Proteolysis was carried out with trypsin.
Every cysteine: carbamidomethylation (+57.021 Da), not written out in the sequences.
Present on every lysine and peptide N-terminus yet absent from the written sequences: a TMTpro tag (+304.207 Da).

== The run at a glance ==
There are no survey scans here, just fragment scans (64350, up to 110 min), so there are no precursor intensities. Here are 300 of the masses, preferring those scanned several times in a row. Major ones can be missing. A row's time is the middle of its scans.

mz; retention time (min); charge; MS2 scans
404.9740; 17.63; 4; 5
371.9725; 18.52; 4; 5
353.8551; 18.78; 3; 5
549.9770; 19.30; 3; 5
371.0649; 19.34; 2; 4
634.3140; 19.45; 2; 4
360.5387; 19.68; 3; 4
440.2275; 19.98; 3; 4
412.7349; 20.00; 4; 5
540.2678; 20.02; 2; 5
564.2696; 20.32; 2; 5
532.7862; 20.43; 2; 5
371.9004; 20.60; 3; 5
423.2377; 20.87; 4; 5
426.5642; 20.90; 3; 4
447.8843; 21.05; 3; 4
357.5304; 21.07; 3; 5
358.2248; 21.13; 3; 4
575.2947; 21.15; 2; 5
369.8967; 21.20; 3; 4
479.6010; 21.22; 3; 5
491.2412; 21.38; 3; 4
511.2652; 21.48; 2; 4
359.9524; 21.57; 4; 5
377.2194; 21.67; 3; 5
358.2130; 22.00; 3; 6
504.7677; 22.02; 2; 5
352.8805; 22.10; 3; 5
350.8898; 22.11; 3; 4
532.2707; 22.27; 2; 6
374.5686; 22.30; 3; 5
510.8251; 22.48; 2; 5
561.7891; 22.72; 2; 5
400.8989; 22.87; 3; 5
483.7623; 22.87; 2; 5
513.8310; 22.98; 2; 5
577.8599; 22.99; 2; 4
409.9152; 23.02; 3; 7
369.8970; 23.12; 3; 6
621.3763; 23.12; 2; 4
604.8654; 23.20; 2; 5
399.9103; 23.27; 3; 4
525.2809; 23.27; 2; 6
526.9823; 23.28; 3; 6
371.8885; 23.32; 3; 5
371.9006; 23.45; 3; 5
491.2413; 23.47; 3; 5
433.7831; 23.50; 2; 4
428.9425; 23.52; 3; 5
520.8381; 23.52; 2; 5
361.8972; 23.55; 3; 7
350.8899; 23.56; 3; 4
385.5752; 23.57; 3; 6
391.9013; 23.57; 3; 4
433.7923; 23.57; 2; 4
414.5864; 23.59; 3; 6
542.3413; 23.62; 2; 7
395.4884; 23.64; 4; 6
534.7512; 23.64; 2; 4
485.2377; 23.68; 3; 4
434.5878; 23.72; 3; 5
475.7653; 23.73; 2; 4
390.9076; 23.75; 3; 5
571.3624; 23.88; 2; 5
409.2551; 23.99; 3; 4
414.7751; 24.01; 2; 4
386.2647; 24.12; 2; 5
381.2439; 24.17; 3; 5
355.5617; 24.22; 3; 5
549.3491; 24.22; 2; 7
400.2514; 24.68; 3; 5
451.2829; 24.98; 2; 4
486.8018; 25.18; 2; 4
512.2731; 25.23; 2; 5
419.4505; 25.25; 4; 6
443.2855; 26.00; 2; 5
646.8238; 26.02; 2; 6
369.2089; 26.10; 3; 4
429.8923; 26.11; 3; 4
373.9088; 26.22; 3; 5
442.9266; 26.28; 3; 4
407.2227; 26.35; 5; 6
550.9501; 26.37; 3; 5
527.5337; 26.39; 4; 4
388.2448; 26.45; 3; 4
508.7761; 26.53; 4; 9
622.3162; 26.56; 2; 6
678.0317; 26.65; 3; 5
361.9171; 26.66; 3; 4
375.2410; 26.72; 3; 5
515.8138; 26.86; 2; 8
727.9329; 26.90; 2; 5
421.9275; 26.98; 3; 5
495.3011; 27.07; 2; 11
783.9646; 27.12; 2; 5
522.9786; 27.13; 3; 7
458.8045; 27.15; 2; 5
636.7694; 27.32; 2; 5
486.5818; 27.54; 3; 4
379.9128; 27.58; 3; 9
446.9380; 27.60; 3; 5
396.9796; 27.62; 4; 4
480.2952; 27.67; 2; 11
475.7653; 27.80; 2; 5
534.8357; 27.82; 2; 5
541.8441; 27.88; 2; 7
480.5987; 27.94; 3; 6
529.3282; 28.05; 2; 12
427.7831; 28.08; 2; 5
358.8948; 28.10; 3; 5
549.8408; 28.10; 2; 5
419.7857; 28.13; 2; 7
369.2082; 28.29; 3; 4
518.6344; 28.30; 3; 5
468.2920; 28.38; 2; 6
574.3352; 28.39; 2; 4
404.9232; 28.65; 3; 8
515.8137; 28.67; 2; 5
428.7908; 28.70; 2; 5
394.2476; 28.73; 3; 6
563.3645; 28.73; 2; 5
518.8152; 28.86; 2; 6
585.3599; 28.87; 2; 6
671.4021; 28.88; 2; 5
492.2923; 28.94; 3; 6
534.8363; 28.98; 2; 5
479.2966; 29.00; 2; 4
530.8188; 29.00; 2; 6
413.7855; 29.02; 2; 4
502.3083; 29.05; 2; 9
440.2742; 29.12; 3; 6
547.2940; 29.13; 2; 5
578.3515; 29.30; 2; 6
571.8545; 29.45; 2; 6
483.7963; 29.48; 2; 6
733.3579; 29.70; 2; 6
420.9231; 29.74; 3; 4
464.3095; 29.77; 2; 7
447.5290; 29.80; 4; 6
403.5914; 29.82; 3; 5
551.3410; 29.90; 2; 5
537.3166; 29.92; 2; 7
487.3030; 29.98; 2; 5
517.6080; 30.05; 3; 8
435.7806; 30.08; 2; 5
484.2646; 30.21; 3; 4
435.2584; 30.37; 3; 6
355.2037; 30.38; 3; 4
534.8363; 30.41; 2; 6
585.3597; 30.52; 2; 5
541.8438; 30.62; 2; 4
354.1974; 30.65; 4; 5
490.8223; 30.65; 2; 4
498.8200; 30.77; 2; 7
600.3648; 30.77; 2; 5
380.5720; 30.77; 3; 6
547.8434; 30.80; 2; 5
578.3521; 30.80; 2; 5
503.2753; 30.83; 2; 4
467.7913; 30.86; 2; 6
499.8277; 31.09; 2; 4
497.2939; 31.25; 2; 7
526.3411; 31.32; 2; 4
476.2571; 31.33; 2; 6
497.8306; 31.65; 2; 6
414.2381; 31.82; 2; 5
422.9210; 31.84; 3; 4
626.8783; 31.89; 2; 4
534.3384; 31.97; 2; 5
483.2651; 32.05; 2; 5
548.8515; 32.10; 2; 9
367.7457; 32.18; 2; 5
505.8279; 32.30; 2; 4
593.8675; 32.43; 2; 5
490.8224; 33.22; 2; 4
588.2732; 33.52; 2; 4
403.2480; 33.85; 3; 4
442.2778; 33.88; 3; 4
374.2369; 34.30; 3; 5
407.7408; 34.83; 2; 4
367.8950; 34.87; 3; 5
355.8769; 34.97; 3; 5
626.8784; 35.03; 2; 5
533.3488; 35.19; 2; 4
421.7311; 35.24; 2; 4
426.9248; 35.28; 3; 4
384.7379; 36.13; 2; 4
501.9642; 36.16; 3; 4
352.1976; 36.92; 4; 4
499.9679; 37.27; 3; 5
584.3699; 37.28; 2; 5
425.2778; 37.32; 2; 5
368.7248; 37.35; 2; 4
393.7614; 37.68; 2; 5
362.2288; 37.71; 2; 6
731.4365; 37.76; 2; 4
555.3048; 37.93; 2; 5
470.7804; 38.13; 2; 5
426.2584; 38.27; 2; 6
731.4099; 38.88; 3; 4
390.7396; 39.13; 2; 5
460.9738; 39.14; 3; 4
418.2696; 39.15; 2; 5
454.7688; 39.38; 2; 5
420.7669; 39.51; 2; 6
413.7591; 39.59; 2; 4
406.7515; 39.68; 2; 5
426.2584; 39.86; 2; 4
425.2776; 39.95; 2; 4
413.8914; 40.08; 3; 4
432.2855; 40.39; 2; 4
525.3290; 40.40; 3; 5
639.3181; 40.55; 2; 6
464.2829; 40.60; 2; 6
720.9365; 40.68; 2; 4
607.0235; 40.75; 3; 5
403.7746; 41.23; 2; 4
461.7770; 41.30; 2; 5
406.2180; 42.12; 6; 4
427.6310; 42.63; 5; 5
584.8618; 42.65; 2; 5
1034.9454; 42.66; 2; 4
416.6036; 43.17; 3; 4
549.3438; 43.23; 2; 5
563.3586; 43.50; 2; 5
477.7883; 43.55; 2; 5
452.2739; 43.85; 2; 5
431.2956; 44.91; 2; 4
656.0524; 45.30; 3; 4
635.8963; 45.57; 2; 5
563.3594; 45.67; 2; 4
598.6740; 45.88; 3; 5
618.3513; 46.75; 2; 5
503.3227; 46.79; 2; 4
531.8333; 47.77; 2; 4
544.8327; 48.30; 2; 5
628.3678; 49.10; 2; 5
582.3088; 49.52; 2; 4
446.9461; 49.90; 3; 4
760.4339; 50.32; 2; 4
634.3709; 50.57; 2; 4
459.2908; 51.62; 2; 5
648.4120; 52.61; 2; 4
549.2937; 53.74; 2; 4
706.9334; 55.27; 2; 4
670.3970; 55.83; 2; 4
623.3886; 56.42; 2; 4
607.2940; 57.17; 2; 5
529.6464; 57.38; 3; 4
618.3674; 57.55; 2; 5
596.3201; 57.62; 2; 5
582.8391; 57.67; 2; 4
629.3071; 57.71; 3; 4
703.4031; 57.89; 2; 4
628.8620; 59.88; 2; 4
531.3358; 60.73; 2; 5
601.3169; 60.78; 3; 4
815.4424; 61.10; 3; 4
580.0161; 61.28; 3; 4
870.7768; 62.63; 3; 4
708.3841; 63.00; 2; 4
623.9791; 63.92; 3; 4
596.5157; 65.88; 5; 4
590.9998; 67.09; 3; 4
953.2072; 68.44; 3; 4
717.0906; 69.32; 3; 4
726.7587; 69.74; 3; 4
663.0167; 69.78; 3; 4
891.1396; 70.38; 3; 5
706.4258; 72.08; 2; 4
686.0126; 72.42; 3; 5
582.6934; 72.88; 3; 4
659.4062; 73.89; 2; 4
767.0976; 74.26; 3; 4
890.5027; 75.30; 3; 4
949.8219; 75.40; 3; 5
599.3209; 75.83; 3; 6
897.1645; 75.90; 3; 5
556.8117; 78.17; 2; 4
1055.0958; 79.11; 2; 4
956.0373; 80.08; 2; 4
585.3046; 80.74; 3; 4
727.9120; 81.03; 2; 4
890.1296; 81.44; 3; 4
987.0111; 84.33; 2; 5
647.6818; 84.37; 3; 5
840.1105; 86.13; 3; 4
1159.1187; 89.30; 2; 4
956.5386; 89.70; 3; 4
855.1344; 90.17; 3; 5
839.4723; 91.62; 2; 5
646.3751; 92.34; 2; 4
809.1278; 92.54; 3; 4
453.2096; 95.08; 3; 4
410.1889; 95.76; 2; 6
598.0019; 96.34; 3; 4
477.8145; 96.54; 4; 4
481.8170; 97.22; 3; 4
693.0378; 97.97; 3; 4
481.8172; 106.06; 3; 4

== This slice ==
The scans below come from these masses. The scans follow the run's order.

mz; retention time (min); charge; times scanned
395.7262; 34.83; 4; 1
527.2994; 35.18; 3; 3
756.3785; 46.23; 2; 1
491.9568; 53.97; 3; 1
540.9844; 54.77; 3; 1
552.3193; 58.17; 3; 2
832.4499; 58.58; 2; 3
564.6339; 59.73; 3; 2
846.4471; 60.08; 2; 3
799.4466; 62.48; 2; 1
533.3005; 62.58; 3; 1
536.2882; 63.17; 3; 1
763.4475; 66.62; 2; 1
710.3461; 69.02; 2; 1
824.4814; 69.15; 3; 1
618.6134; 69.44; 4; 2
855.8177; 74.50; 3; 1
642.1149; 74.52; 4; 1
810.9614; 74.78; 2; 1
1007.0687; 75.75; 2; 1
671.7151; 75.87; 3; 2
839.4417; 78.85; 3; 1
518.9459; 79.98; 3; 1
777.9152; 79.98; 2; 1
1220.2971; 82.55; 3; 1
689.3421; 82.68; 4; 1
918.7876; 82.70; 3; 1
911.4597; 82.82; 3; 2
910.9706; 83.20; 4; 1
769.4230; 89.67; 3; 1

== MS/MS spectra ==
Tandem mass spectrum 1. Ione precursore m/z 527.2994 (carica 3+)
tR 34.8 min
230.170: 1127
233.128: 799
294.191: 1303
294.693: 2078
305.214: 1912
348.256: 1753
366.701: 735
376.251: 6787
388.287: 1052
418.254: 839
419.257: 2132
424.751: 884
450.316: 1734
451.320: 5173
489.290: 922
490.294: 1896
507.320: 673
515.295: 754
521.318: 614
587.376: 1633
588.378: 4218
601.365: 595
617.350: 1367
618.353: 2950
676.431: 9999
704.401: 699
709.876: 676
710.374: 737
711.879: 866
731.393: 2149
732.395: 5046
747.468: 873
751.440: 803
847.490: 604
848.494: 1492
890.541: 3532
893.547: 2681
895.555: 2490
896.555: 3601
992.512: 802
Fragment assignments: 294.693: y2(2+) | 305.214: intact tag | 419.257: b1 | 424.751: y4(2+) | 451.320: y1 | 490.294: b2 | 588.378: y2 | 618.353: b3 | 704.401: a4 | 732.395: b4 | 751.440: y3 | 848.494: y4 | 992.512: b6
Peptide: NAQNPYHK [99%]

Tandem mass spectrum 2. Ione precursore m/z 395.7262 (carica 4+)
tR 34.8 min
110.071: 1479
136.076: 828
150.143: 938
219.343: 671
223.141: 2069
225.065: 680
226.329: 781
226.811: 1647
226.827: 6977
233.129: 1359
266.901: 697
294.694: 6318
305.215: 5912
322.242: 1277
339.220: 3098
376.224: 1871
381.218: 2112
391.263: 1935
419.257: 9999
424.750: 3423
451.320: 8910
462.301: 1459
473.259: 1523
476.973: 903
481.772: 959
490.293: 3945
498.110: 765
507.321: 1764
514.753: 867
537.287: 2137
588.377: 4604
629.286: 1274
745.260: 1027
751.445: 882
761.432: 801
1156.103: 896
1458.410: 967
The same neutral mass as scan 1, at another charge and at about the same time. Shared peaks include that scan's b1, b2, y1, y2, y2(2+), y3 and y4(2+).
Fragment assignments: 110.071: immonium H | 136.076: immonium Y | 294.694: y2(2+) | 305.215: intact tag | 376.224: y3(2+) | 391.263: a1 | 419.257: b1 | 424.750: y4(2+) | 451.320: y1 | 462.301: a2 | 481.772: y5(2+) | 490.293: b2 | 537.287: y6-NH3(2+) | 588.377: y2 | 751.445: y3
Peptide: NAQNPYHK [99%]

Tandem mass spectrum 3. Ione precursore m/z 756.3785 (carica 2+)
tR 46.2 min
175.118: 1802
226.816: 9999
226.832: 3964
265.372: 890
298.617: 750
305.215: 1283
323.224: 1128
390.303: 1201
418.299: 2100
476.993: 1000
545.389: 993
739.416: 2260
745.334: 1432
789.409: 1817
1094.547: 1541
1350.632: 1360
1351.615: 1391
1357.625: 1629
Fragment assignments: none
Peptide: no reliable match

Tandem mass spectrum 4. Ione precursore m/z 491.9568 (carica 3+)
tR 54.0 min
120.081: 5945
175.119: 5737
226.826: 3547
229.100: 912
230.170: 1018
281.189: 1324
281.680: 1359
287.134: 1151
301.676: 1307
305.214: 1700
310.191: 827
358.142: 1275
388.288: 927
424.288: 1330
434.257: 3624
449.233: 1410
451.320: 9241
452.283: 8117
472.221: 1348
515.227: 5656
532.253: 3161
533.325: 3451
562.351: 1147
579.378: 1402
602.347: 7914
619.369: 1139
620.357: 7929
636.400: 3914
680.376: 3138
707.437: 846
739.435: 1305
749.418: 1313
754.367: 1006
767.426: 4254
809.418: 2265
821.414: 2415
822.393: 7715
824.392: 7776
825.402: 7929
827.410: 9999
Fragment assignments: 120.081: immonium F | 281.680: y2-NH3(2+) | 305.214: intact tag | 310.191: y3-NH3(2+) | 434.257: b1 | 451.320: y1 | 533.325: b2 | 562.351: y2-NH3 | 579.378: y2 | 602.347: b3-H2O | 619.369: y3-NH3 | 620.357: b3 | 636.400: y3 | 707.437: y4 | 739.435: a4 | 749.418: b4-H2O | 767.426: b4
Peptide: EVSFAGQK [99%]

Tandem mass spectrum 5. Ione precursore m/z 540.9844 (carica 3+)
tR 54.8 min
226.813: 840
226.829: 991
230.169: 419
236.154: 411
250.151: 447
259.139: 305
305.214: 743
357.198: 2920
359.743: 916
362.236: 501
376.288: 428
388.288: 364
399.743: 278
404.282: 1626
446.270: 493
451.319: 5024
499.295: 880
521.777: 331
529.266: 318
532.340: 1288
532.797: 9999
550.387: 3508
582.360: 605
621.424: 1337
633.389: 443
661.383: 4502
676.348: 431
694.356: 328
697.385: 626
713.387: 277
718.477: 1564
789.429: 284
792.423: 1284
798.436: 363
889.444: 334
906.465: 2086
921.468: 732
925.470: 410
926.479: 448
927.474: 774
Fragment assignments: 305.214: intact tag | 451.319: y1 | 550.387: y2 | 633.389: a4 | 661.383: b4 | 798.436: b5
Peptide: AADVHLCVK [95%]

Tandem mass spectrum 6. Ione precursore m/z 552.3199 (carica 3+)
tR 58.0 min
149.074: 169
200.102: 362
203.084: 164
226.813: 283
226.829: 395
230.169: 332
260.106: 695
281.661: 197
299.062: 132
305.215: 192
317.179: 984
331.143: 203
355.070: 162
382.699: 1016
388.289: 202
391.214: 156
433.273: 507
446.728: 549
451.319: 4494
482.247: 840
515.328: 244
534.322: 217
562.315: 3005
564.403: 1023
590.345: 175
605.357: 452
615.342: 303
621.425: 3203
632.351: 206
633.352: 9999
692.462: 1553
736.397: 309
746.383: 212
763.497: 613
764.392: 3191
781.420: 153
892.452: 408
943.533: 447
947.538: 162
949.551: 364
Fragment assignments: 200.102: int. QA | 203.084: int. AM | 260.106: int. MQ | 305.215: intact tag | 331.143: int. AMQ | 433.273: b2 | 451.319: y1 | 534.322: a3 | 562.315: b3 | 564.403: y2 | 605.357: a4 | 615.342: b4-H2O | 621.425: y3 | 633.352: b4 | 692.462: y4 | 736.397: a5 | 746.383: b5-H2O | 763.497: y5 | 764.392: b5 | 892.452: b6
Peptide: GAEAMQAAGLK [99%]

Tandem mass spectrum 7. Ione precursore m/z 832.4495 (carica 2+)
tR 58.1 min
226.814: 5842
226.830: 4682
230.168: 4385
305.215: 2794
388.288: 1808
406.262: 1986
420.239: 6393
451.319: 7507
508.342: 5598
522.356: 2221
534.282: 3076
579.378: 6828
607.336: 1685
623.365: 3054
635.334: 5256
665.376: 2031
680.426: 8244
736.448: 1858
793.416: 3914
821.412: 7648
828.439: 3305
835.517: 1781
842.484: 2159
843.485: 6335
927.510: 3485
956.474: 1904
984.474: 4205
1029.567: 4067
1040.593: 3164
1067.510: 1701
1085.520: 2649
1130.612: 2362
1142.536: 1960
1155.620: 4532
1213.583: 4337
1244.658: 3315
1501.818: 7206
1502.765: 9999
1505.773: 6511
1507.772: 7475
Fragment assignments: 305.215: intact tag | 420.239: b1 | 451.319: y1 | 522.356: y2 | 534.282: b2 | 579.378: y3 | 607.336: a3 | 635.334: b3 | 680.426: y4 | 793.416: a4 | 821.412: b4 | 843.485: y5 | 956.474: a5 | 984.474: b5 | 1029.567: y6 | 1067.510: b6-H2O | 1085.520: b6 | 1130.612: y7 | 1142.536: b7 | 1213.583: b8 | 1244.658: y8
Peptide: DNTWYTGAK [99%]

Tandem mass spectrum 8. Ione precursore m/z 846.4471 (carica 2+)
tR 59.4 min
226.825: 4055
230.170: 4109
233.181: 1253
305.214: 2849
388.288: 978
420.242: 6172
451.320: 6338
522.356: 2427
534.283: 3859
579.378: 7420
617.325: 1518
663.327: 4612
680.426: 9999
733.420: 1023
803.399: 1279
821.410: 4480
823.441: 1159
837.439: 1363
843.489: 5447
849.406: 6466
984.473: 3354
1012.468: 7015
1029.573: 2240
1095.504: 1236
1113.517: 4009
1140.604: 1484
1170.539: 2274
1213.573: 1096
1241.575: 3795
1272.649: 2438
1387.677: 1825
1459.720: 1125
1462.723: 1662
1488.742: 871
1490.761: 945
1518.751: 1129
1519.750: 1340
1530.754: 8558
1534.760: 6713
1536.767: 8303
Compared with scan 7, this peptide measures about 28.00 Da heavier. Recurring here: scan 7's b1, b2, y1, y2, y3, y4, y5 and y6. Shifted by that mass: that scan's b3 to 663.327, b4 to 849.406, b5 to 1012.468, b6 to 1113.517, b7 to 1170.539.
Fragment assignments: 305.214: intact tag | 420.242: b1 | 451.320: y1 | 522.356: y2 | 534.283: b2 | 579.378: y3 | 663.327: b3 | 680.426: y4 | 821.410: a4 | 837.439: precursor-H2O(2+) | 843.489: y5 | 849.406: b4 | 984.473: a5 | 1012.468: b5 | 1029.573: y6 | 1095.504: b6-H2O | 1113.517: b6 | 1140.604: y7-H2O | 1170.539: b7 | 1213.573: a8 | 1241.575: b8 | 1272.649: y8
Peptide: DNT(+27.99)WYTGAK [90%]

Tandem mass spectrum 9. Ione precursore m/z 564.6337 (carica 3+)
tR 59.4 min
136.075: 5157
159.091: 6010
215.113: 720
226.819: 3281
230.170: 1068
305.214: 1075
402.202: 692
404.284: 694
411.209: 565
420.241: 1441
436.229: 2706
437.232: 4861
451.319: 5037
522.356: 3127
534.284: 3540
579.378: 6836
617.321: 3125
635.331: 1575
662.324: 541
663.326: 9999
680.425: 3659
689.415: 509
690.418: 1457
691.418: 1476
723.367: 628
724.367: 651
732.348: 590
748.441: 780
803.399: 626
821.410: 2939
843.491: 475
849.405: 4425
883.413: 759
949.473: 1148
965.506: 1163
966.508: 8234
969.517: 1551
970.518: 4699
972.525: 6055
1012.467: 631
Same neutral mass and time as scan 8, whose b2, b3, b4, b5, y2, y3, y4 and y5 recur. So this is probably the same peptide, though this scan can't settle it alone.
Fragment assignments: none
Peptide: unidentified

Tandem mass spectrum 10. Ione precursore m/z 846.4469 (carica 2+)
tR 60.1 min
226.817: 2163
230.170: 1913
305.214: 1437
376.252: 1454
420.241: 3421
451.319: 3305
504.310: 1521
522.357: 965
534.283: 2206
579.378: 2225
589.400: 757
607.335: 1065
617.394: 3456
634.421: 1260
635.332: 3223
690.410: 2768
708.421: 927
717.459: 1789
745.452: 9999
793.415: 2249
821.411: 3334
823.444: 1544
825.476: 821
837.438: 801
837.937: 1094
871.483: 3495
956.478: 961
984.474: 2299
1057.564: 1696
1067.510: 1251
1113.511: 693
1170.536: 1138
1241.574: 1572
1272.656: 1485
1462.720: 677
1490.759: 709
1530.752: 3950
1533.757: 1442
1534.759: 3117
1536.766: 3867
The same precursor as scan 8. A modification may sit on another residue here, which would move the fragments between the two sites. Shared peaks include that scan's b2, b6, b7, b8, y1, y2, y3 and y8.
Fragment assignments: 305.214: intact tag | 420.241: b1 | 451.319: y1 | 522.357: y2 | 534.283: b2 | 579.378: y3 | 607.335: a3 | 635.332: b3 | 690.410: y4-H2O | 708.421: y4 | 793.415: a4 | 821.411: b4 | 837.438: precursor-H2O(2+) | 837.937: precursor-NH3(2+) | 871.483: y5 | 956.478: a5 | 984.474: b5 | 1057.564: y6 | 1113.511: b6 | 1170.536: b7 | 1241.574: b8 | 1272.656: y8
Peptide: DNTWYT(+27.99)GAK [90%]

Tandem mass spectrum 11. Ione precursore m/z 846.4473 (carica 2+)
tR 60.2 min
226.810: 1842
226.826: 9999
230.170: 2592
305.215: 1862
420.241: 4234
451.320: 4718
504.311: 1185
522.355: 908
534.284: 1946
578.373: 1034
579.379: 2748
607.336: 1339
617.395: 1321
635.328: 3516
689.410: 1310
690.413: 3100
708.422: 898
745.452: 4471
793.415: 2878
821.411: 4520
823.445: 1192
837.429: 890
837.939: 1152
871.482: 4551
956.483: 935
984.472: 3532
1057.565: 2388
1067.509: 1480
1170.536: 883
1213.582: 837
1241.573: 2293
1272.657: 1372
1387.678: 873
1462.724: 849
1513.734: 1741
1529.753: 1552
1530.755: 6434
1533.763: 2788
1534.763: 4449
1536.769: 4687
Same precursor as scan 8. A modification may sit on another residue here, which would move the fragments between the two sites. Shared peaks include that scan's b1, b2, b7, b8, y1, y2, y3 and y8.
Fragment assignments: 305.215: intact tag | 420.241: b1 | 451.320: y1 | 522.355: y2 | 534.284: b2 | 579.379: y3 | 607.336: a3 | 635.328: b3 | 690.413: y4-H2O | 708.422: y4 | 793.415: a4 | 821.411: b4 | 837.939: precursor-NH3(2+) | 871.482: y5 | 956.483: a5 | 984.472: b5 | 1057.565: y6 | 1170.536: b7 | 1213.582: a8 | 1241.573: b8 | 1272.657: y8
Peptide: DNTWYT(+27.99)GAK [90%]

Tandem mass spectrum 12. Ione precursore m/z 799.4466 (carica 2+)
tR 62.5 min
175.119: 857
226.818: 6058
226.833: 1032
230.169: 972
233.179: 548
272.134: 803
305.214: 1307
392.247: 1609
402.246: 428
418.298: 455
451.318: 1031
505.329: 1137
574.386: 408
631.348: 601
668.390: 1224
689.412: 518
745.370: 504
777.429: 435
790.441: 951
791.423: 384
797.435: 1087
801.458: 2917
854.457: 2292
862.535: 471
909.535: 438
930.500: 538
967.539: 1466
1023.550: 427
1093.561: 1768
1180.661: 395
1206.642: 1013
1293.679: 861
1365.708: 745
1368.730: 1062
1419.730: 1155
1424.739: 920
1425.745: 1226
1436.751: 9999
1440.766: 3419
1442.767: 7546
Fragment assignments: 175.119: y1 | 272.134: y2-NH3 | 305.214: intact tag | 392.247: b1 | 402.246: y3 | 505.329: b2 | 631.348: y5 | 668.390: b3 | 790.441: precursor-H2O(2+) | 797.435: b4 | 801.458: y7 | 854.457: b5 | 930.500: y8 | 967.539: b6 | 1093.561: y9 | 1206.642: y10
Peptide: SIYEGIQTINR [99%]

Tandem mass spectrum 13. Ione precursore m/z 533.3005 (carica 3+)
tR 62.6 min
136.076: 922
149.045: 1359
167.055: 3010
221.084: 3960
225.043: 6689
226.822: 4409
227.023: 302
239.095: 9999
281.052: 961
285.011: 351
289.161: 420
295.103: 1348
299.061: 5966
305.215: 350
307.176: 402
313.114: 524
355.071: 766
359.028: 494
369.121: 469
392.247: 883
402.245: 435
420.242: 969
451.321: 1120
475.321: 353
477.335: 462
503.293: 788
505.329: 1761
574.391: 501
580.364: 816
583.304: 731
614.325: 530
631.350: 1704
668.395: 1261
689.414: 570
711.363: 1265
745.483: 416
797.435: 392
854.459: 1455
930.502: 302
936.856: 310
The same neutral mass as scan 12, at another charge and at about the same time. Recurring here: that scan's b1, b2, b3, b4, b5, y3, y5 and y8.
Fragment assignments: 136.076: immonium Y | 289.161: y2 | 305.215: intact tag | 307.176: y5-H2O(2+) | 392.247: b1 | 402.245: y3 | 477.335: a2 | 503.293: y4 | 505.329: b2 | 614.325: y5-NH3 | 631.350: y5 | 668.395: b3 | 797.435: b4 | 854.459: b5 | 930.502: y8
Peptide: SIYEGIQTINR [99%]

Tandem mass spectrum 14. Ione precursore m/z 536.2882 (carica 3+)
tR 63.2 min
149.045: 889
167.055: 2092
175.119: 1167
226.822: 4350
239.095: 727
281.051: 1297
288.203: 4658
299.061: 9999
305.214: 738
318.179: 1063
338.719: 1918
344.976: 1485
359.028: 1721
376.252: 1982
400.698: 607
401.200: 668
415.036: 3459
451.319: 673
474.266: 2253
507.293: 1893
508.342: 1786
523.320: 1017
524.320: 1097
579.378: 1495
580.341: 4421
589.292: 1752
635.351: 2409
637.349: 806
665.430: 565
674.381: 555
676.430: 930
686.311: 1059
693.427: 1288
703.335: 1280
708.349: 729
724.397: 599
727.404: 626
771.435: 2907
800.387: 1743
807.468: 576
Fragment assignments: 175.119: y1 | 288.203: y2 | 305.214: intact tag | 318.179: int. FGL | 376.252: b1 | 400.698: y7(2+) | 474.266: y4 | 523.320: b2 | 580.341: b3 | 589.292: y5 | 665.430: a4 | 686.311: y6-NH3 | 693.427: b4 | 703.335: y6 | 800.387: y7 | 807.468: b5
Peptide: AFGLNPNN(+0.98)GELR [98%]

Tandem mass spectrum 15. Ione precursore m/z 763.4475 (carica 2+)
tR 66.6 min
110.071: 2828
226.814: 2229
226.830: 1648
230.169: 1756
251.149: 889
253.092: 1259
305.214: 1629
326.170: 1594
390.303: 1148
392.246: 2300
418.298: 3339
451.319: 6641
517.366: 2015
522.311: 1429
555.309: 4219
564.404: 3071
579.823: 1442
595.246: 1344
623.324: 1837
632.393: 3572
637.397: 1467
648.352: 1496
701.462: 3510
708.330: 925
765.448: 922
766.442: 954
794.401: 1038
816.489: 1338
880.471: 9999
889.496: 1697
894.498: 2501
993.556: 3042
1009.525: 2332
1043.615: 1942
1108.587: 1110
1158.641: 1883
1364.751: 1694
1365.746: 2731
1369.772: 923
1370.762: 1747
Fragment assignments: 305.214: intact tag | 390.303: a1 | 418.298: b1 | 451.319: y1 | 517.366: b2 | 632.393: b3 | 637.397: y2 | 766.442: y3 | 889.496: b5 | 894.498: y4 | 1009.525: y5 | 1108.587: y6
Peptide: LVN(+0.98)QEWK [99%]

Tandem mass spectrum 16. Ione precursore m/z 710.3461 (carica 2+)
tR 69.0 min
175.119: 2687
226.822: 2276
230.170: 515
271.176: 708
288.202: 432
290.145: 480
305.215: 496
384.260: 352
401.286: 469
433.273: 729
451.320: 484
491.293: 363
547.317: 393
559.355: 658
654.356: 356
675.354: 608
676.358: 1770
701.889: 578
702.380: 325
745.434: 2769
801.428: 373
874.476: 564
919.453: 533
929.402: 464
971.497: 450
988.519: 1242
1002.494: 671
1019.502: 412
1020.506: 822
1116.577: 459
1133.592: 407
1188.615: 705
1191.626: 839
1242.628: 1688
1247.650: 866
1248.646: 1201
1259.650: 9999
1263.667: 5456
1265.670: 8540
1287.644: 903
Fragment assignments: 175.119: y1 | 290.145: y2 | 305.215: intact tag | 491.293: b1 | 654.356: b2 | 801.428: b3 | 929.402: y7
Peptide: WYFAEEDR [90%]
Looks chimeric with: QNEWGTLLR/2 at m/z 710.90, with 288.202: y2 | 401.286: y3 | 547.317: b2 | 559.355: y5 | 676.358: b3 | 745.434: y6 | 874.476: y7 | 919.453: b5 | 988.519: y8 | 1020.506: b6 | 1133.592: b7

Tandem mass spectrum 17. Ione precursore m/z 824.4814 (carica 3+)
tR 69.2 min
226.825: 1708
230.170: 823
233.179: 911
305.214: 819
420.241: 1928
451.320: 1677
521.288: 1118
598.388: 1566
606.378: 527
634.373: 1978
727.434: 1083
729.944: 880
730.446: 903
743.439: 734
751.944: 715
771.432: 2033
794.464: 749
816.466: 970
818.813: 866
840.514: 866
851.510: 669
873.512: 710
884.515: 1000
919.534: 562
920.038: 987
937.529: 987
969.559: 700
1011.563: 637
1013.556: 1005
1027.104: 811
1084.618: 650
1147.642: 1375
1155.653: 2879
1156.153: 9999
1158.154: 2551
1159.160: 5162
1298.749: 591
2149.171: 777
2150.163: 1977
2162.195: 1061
Fragment assignments: 305.214: intact tag | 420.241: b1 | 451.320: y1 | 521.288: b2 | 598.388: y2 | 606.378: a3 | 634.373: b3 | 727.434: y3 | 729.944: y7(2+) | 730.446: y7(2+)+i | 743.439: a4 | 751.944: b8(2+) | 771.432: b4 | 794.464: y8(2+) | 816.466: b9(2+) | 818.813: precursor-NH3(3+) | 840.514: y4 | 884.515: b5 | 919.534: y10(2+) | 920.038: y10(2+)+i | 937.529: b11(2+) | 969.559: y5 | 1013.556: b6
Peptide: DTLHLEGKELEFK [99%]

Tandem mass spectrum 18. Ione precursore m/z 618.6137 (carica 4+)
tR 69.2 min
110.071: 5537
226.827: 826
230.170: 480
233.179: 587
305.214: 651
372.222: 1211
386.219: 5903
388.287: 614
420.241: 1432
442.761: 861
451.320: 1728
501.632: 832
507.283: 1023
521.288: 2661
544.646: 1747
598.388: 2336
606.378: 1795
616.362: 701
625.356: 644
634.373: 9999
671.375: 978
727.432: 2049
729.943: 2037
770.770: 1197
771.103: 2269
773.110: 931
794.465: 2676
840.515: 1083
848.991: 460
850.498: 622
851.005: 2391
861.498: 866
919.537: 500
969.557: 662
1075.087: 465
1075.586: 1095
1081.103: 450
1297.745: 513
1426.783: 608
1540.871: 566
Same neutral mass as scan 17, in a different charge state and at about the same time. Shared peaks include scan 17's y1, y2, y3, y4, y5, y7(2+), y8(2+) and y10(2+).
Fragment assignments: 110.071: immonium H | 305.214: intact tag | 386.219: b4(2+) | 420.241: b1 | 442.761: b5(2+) | 451.320: y1 | 501.632: b8(3+) | 507.283: b6(2+) | 521.288: b2 | 544.646: b9(3+) | 598.388: y2 | 606.378: a3 | 616.362: b3-H2O | 625.356: b11(3+) | 634.373: b3 | 727.432: y3 | 729.943: y7(2+) | 794.465: y8(2+) | 840.515: y4 | 851.005: y9(2+) | 919.537: y10(2+) | 969.557: y5
Peptide: DTLHLEGKELEFK [99%]

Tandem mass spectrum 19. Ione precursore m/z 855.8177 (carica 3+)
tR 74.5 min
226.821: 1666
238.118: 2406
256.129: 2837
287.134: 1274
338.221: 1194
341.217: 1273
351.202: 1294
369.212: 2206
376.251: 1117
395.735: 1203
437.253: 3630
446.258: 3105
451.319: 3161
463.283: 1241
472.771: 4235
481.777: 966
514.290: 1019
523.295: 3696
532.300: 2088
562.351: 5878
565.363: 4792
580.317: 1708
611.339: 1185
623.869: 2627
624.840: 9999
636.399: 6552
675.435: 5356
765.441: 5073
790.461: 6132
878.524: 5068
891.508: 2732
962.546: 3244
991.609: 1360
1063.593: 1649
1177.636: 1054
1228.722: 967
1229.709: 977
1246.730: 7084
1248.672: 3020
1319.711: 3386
Fragment assignments: 238.118: int. PGT-H2O | 256.129: int. PGT | 287.134: int. ATN | 369.212: int. PGTI | 376.251: b1 | 451.319: y1 | 463.283: b2 | 562.351: b3 | 565.363: y2 | 611.339: int. PGTILE | 623.869: y9(2+) | 636.399: y3 | 675.435: b4 | 765.441: y4 | 790.461: b5 | 878.524: y5 | 891.508: b6 | 962.546: b7 | 991.609: y6 | 1063.593: b8 | 1177.636: b9 | 1228.722: y9-H2O | 1229.709: y9-NH3 | 1246.730: y9 | 1248.672: b10 | 1319.711: b11
Peptide: ASVIDTATNAAPGTILEANK [99%]

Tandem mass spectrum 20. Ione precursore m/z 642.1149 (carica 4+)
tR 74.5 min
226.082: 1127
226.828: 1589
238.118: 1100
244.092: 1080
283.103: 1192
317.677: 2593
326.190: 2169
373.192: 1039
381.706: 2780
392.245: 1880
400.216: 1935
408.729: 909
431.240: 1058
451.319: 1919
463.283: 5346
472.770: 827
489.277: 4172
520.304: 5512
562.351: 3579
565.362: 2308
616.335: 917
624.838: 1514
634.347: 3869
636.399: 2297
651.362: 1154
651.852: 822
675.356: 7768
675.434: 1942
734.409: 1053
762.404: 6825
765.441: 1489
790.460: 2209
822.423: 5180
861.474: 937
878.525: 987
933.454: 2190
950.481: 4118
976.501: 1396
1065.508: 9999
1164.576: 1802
The same neutral mass as scan 19, in a different charge state and at about the same time. The peaks in common include scan 19's b3, b4, b5, y1, y2, y3, y4 and y5.
Fragment assignments: 451.319: y1 | 463.283: b2 | 562.351: b3 | 565.362: y2 | 636.399: y3 | 675.434: b4 | 765.441: y4 | 790.460: b5 | 878.525: y5
Peptide: ASVIDTATNAAPGTILEANK [90%]
Looks chimeric with: SAGNQVDQFWSNIR/3 at m/z 642.66, with 489.277: y4 | 520.304: b3 | 634.347: b4 | 675.356: y5 | 762.404: b5 | 822.423: y6 | 861.474: b6 | 950.481: y7 | 976.501: b7 | 1065.508: y8 | 1164.576: y9

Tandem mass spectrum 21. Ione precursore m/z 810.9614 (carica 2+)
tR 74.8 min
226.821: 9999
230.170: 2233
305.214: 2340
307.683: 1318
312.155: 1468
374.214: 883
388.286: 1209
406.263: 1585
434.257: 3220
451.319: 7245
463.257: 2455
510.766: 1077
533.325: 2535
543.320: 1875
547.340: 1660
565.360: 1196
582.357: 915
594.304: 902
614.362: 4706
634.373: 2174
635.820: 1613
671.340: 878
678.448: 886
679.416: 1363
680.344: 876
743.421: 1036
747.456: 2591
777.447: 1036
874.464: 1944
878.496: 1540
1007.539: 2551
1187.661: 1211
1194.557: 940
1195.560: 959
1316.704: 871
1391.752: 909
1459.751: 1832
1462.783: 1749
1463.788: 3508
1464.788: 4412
Fragment assignments: 305.214: intact tag | 406.263: a1 | 434.257: b1 | 451.319: y1 | 547.340: b2 | 634.373: b3 | 743.421: y3 | 747.456: b4 | 874.464: y4 | 878.496: b5 | 1007.539: b6 | 1187.661: y7
Peptide: ELSLMEYK [99%]

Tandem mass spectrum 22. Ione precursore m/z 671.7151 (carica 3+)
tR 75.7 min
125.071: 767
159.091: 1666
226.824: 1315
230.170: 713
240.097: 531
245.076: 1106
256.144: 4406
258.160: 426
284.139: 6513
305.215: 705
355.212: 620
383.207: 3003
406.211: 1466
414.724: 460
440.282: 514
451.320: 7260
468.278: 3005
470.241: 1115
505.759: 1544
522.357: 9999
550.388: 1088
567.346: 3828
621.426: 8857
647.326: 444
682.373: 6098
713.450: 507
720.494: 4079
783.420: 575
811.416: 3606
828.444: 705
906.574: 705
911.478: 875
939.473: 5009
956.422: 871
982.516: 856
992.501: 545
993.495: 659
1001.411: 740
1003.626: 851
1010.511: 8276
Fragment assignments: 159.091: immonium W | 245.076: int. DE | 256.144: int. PW-CO | 284.139: int. PW | 305.215: intact tag | 383.207: int. PWV | 440.282: a1 | 451.320: y1 | 468.278: b1 | 522.357: y2 | 567.346: b2 | 621.426: y3 | 682.373: b3 | 720.494: y4 | 783.420: a4 | 811.416: b4 | 906.574: y5 | 911.478: a5 | 939.473: b5 | 982.516: a6 | 992.501: b6-H2O | 1003.626: y6 | 1010.511: b6
Peptide: YVDEQAPWVVAK [99%]

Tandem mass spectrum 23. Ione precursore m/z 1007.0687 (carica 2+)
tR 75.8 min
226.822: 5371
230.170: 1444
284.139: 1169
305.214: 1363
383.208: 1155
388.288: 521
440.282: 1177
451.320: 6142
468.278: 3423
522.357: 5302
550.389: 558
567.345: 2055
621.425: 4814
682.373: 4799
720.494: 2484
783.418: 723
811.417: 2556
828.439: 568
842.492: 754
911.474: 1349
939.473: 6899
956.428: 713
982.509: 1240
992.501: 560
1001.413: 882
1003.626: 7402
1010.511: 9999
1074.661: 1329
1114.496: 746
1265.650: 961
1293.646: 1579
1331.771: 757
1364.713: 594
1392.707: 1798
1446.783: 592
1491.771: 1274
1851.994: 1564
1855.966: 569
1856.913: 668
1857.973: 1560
Same neutral mass as scan 22, in a different charge state and at about the same time. The peaks in common include that scan's b4, b5, b6, y1, y2, y3, y4 and y6.
Fragment assignments: 284.139: int. PW | 305.214: intact tag | 383.208: int. PWV | 440.282: a1 | 451.320: y1 | 468.278: b1 | 522.357: y2 | 567.345: b2 | 621.425: y3 | 682.373: b3 | 720.494: y4 | 783.418: a4 | 811.417: b4 | 911.474: a5 | 939.473: b5 | 992.501: b6-H2O | 1003.626: y6 | 1010.511: b6 | 1074.661: y7 | 1265.650: a8 | 1293.646: b8 | 1331.771: y9 | 1364.713: a9 | 1392.707: b9 | 1446.783: y10 | 1491.771: b10
Peptide: YVDEQAPWVVAK [99%]

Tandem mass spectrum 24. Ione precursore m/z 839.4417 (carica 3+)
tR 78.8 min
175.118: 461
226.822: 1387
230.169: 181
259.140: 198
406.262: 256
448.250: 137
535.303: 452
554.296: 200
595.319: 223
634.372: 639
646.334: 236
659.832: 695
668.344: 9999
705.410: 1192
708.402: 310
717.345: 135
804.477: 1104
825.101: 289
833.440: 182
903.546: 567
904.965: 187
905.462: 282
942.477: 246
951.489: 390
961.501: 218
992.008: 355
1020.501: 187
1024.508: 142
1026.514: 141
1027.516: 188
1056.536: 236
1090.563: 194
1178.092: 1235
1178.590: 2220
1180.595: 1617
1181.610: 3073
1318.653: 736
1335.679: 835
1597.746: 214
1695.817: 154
Fragment assignments: 175.118: y1 | 259.140: y2-NH3 | 406.262: b1 | 448.250: y4 | 535.303: b2 | 554.296: y9(2+) | 595.319: y5 | 634.372: b3 | 659.832: y11-NH3(2+) | 668.344: y11(2+) | 705.410: b4 | 708.402: y6 | 717.345: y12-NH3(2+) | 804.477: b5 | 833.440: precursor-H2O(3+) | 903.546: b6 | 904.965: b13(2+) | 905.462: b13(2+)+i | 951.489: y8 | 961.501: b14(2+) | 1026.514: b15-NH3(2+) | 1090.563: y9-NH3 | 1318.653: y11-NH3 | 1335.679: y11 | 1695.817: y14-NH3
Peptide: TEVAVVYDPMRNELFTATR [99%]

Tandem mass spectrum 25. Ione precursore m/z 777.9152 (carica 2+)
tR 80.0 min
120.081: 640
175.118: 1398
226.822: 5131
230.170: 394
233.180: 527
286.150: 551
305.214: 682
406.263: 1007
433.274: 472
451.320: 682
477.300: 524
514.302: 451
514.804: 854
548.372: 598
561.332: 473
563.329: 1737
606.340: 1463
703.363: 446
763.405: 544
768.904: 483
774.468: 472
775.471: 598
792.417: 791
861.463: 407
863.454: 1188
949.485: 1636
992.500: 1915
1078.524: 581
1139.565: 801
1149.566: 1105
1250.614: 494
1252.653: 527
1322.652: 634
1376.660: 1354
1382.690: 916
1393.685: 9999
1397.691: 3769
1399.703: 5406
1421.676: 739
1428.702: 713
Fragment assignments: 120.081: immonium F | 175.118: y1 | 286.150: y2-NH3 | 305.214: intact tag | 406.263: b1 | 477.300: b2 | 563.329: y4 | 606.340: b3 | 763.405: y6 | 768.904: precursor-H2O(2+) | 792.417: b4 | 863.454: b5 | 949.485: y7 | 992.500: b6 | 1078.524: y8 | 1139.565: b7 | 1149.566: y9 | 1252.653: b8
Peptide: TAEWAEFLQR [99%]

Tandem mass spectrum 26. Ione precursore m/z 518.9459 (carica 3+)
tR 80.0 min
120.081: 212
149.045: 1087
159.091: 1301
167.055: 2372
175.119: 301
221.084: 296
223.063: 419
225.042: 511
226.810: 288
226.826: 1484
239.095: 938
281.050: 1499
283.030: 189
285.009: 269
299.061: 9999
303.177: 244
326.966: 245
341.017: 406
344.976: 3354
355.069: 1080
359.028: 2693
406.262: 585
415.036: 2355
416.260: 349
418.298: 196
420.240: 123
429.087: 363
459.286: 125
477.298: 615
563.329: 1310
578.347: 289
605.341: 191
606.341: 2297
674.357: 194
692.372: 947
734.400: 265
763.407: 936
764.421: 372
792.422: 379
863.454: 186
The same neutral mass as scan 25, at another charge and at about the same time. Shared peaks include scan 25's b1, b2, b3, b4, b5, y1, y4 and y6.
Fragment assignments: 120.081: immonium F | 159.091: immonium W | 175.119: y1 | 303.177: y2 | 406.262: b1 | 416.260: y3 | 459.286: b2-H2O | 477.298: b2 | 563.329: y4 | 578.347: a3 | 606.341: b3 | 674.357: y5-H2O | 692.372: y5 | 763.407: y6 | 764.421: a4 | 792.422: b4 | 863.454: b5
Peptide: TAEWAEFLQR [99%]

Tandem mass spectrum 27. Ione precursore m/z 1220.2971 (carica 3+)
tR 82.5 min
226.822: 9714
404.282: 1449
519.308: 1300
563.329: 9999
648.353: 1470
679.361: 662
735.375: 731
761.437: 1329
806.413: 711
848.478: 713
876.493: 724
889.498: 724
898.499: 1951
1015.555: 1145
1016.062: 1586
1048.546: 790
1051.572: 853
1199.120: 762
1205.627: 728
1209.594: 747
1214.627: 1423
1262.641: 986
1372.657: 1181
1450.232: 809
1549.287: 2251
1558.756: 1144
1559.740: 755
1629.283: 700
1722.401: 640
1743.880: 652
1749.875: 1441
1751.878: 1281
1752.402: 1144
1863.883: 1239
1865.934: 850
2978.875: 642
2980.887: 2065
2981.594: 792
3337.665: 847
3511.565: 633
Fragment assignments: 404.282: b1 | 519.308: b2 | 563.329: y5 | 648.353: b3 | 735.375: y7 | 761.437: b4 | 806.413: y8 | 889.498: b11-H2O(2+) | 898.499: b11(2+) | 1015.555: b13(2+) | 1016.062: b13(2+)+i | 1048.546: b7 | 1199.120: y18(2+) | 1209.594: y11 | 1214.627: precursor-NH3(3+) | 1262.641: b9 | 1372.657: y12 | 1558.756: y13 | 1863.883: y16
Peptide: VDEIATDVDKTPHAWYFQQAGN(+0.98)GIFAR [99%]

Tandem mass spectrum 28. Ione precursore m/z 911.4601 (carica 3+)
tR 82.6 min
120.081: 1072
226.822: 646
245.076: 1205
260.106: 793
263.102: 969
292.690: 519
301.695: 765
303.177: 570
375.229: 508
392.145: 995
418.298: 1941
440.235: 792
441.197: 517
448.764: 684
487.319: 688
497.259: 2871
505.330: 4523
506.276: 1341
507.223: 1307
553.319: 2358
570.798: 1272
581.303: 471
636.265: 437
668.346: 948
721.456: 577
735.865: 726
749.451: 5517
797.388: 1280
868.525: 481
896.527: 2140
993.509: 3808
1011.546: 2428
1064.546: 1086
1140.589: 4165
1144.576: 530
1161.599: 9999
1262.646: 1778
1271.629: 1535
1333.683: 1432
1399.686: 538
Fragment assignments: 120.081: immonium F | 245.076: int. DE | 260.106: int. MQ | 263.102: int. FD | 303.177: y3 | 392.145: int. FDE | 418.298: b1 | 440.235: y4 | 441.197: int. PVED | 487.319: b2-H2O | 497.259: y9(2+) | 505.330: b2 | 507.223: int. PFFD | 553.319: y5 | 581.303: y11(2+) | 636.265: int. PFFDE | 668.346: y6 | 721.456: a4 | 749.451: b4 | 797.388: y7 | 868.525: a5 | 896.527: b5 | 993.509: y9 | 1011.546: b6 | 1064.546: y10 | 1140.589: b7 | 1144.576: y11-NH3 | 1161.599: y11 | 1262.646: y12 | 1271.629: b8 | 1333.683: y13 | 1399.686: b9
Peptide: LSPFFDEMQATPAPVEDIHGAR [99%]

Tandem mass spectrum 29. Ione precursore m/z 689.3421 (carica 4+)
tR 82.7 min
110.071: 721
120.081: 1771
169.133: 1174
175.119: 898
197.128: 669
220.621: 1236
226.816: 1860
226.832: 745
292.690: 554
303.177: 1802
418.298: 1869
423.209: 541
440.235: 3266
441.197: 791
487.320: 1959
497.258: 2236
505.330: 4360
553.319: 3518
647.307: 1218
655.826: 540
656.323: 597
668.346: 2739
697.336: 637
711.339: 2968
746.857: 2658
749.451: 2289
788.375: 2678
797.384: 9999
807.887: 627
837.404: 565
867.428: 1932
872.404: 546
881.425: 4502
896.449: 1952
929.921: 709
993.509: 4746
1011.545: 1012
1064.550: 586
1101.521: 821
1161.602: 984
Relative to scan 28, this peptide measures about 21.98 Da heavier. Recurring here: scan 28's y4, y5, y6, y7, y9, y9(2+), y10 and y11.
Fragment assignments: 110.071: immonium H | 120.081: immonium F | 169.133: int. PV-CO | 175.119: y1 | 197.128: int. PV | 220.621: y4(2+) | 303.177: y3 | 418.298: b1 | 423.209: y4-NH3 | 440.235: y4 | 441.197: int. PVED | 487.320: b2-H2O | 497.258: y9(2+) | 505.330: b2 | 553.319: y5 | 668.346: y6 | 749.451: b4 | 788.375: y15-NH3(2+) | 797.384: y7 | 872.404: y16(2+) | 896.449: y8 | 929.921: y17(2+) | 993.509: y9 | 1011.545: b6 | 1064.550: y10 | 1161.602: y11
Peptide: LSPFFDEMQATPAPVEDIHGAR, carrying a sodium ion in place of a proton (+21.982 Da) at an undetermined site [90%]

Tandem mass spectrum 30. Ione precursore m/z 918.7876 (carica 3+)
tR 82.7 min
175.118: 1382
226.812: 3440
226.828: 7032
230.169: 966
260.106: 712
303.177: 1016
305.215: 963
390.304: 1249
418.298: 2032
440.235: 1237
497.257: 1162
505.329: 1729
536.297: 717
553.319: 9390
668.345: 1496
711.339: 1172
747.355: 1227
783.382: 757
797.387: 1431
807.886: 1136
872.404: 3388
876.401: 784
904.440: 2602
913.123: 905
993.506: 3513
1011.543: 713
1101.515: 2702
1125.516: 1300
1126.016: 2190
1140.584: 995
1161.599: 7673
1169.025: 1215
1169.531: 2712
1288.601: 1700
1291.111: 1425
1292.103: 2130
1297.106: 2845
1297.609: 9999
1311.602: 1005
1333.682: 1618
Same neutral mass and time as scan 29, whose y4, y5, y6, y7, y9, y9(2+), y11 and y16(2+) are here too. So it is probably the same peptide, though this scan can't settle it alone.
Fragment assignments: none
Peptide: no confident match

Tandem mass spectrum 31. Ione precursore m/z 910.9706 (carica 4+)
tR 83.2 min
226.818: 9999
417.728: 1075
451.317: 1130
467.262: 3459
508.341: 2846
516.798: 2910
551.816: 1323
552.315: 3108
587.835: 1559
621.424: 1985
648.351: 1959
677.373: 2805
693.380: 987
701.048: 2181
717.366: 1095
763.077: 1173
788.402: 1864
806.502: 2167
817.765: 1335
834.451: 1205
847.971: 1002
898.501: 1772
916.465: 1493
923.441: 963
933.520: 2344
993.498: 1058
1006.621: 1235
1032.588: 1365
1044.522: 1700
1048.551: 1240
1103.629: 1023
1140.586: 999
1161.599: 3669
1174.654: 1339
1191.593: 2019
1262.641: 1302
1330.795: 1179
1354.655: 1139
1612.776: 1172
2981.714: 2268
Relative to scan 27, the neutral mass is about 18.02 Da lighter. Shared peaks include scan 27's b3, b7, b9 and b11(2+). Shifted by that mass: scan 27's y7 to 717.366, y8 to 788.402, y11 to 1191.593, y12 to 1354.655.
Fragment assignments: 648.351: b3 | 677.373: b13(3+) | 701.048: b14(3+) | 717.366: y7 | 763.077: b15(3+) | 788.402: y8 | 847.971: b10(2+) | 898.501: b11(2+) | 916.465: y9 | 923.441: y16(2+) | 933.520: b6 | 1044.522: y10 | 1048.551: b7 | 1191.593: y11 | 1262.641: b9 | 1354.655: y12
Peptide: VDEIATDVDKTPHAWYFQQAGN(-17.03)GIFAR [55%]

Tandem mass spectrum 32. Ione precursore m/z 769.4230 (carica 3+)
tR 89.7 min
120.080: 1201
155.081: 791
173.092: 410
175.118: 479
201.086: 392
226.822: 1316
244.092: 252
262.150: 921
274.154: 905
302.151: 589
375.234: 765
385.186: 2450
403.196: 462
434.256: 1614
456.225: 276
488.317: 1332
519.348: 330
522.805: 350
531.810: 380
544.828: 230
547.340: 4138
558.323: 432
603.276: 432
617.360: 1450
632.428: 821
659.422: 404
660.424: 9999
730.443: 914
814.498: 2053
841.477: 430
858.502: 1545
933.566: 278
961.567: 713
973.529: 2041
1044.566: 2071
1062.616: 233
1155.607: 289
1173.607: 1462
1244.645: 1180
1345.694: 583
Fragment assignments: 120.080: immonium F | 155.081: int. PG | 173.092: int. TA | 175.118: y1 | 201.086: int. AE | 244.092: int. DQ | 262.150: y2 | 302.151: int. PGF | 375.234: y3 | 403.196: int. PGFT | 434.256: b1 | 488.317: y4 | 519.348: a2 | 547.340: b2 | 603.276: int. PGFTAE | 617.360: y5 | 632.428: a3 | 660.424: b3 | 730.443: y6 | 814.498: b5 | 841.477: y7-NH3 | 858.502: y7 | 933.566: a6 | 961.567: b6 | 973.529: y8 | 1044.566: y9 | 1062.616: b7 | 1155.607: y10-H2O | 1173.607: y10 | 1244.645: y11 | 1345.694: y12
Peptide: ELLPGFTAEADQLELLSR [99%]

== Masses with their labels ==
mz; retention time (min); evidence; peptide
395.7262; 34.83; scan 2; NAQNPYHK
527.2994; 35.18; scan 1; NAQNPYHK
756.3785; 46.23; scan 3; unlabelled
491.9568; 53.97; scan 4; EVSFAGQK
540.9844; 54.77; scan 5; AADVHLCVK
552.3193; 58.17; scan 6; GAEAMQAAGLK
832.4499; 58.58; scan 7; DNTWYTGAK
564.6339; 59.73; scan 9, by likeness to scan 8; DNT(+27.99)WYTGAK
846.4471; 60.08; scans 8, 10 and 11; DNTWYT(+27.99)GAK
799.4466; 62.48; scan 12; SIYEGIQTINR
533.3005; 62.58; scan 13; SIYEGIQTINR
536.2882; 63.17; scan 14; AFGLNPNN(+0.98)GELR
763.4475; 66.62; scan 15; LVN(+0.98)QEWK
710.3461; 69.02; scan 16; WYFAEEDR
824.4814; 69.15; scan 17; DTLHLEGKELEFK
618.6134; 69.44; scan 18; DTLHLEGKELEFK
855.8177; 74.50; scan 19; ASVIDTATNAAPGTILEANK
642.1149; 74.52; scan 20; ASVIDTATNAAPGTILEANK
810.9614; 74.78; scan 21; ELSLMEYK
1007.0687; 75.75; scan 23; YVDEQAPWVVAK
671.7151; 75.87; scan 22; YVDEQAPWVVAK
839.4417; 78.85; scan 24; TEVAVVYDPMRNELFTATR
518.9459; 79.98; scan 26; TAEWAEFLQR
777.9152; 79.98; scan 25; TAEWAEFLQR
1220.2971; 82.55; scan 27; VDEIATDVDKTPHAWYFQQAGN(+0.98)GIFAR
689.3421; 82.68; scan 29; LSPFFDEMQATPAPVEDIHGAR and a sodium ion in place of a proton (+21.982 Da), position not fixed by the fragments
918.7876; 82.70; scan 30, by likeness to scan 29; LSPFFDEMQATPAPVEDIHGAR + a sodium ion in place of a proton (+21.982 Da) (site open)
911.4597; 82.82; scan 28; LSPFFDEMQATPAPVEDIHGAR
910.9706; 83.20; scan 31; VDEIATDVDKTPHAWYFQQAGN(-17.03)GIFAR (uncertain)
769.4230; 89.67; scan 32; ELLPGFTAEADQLELLSR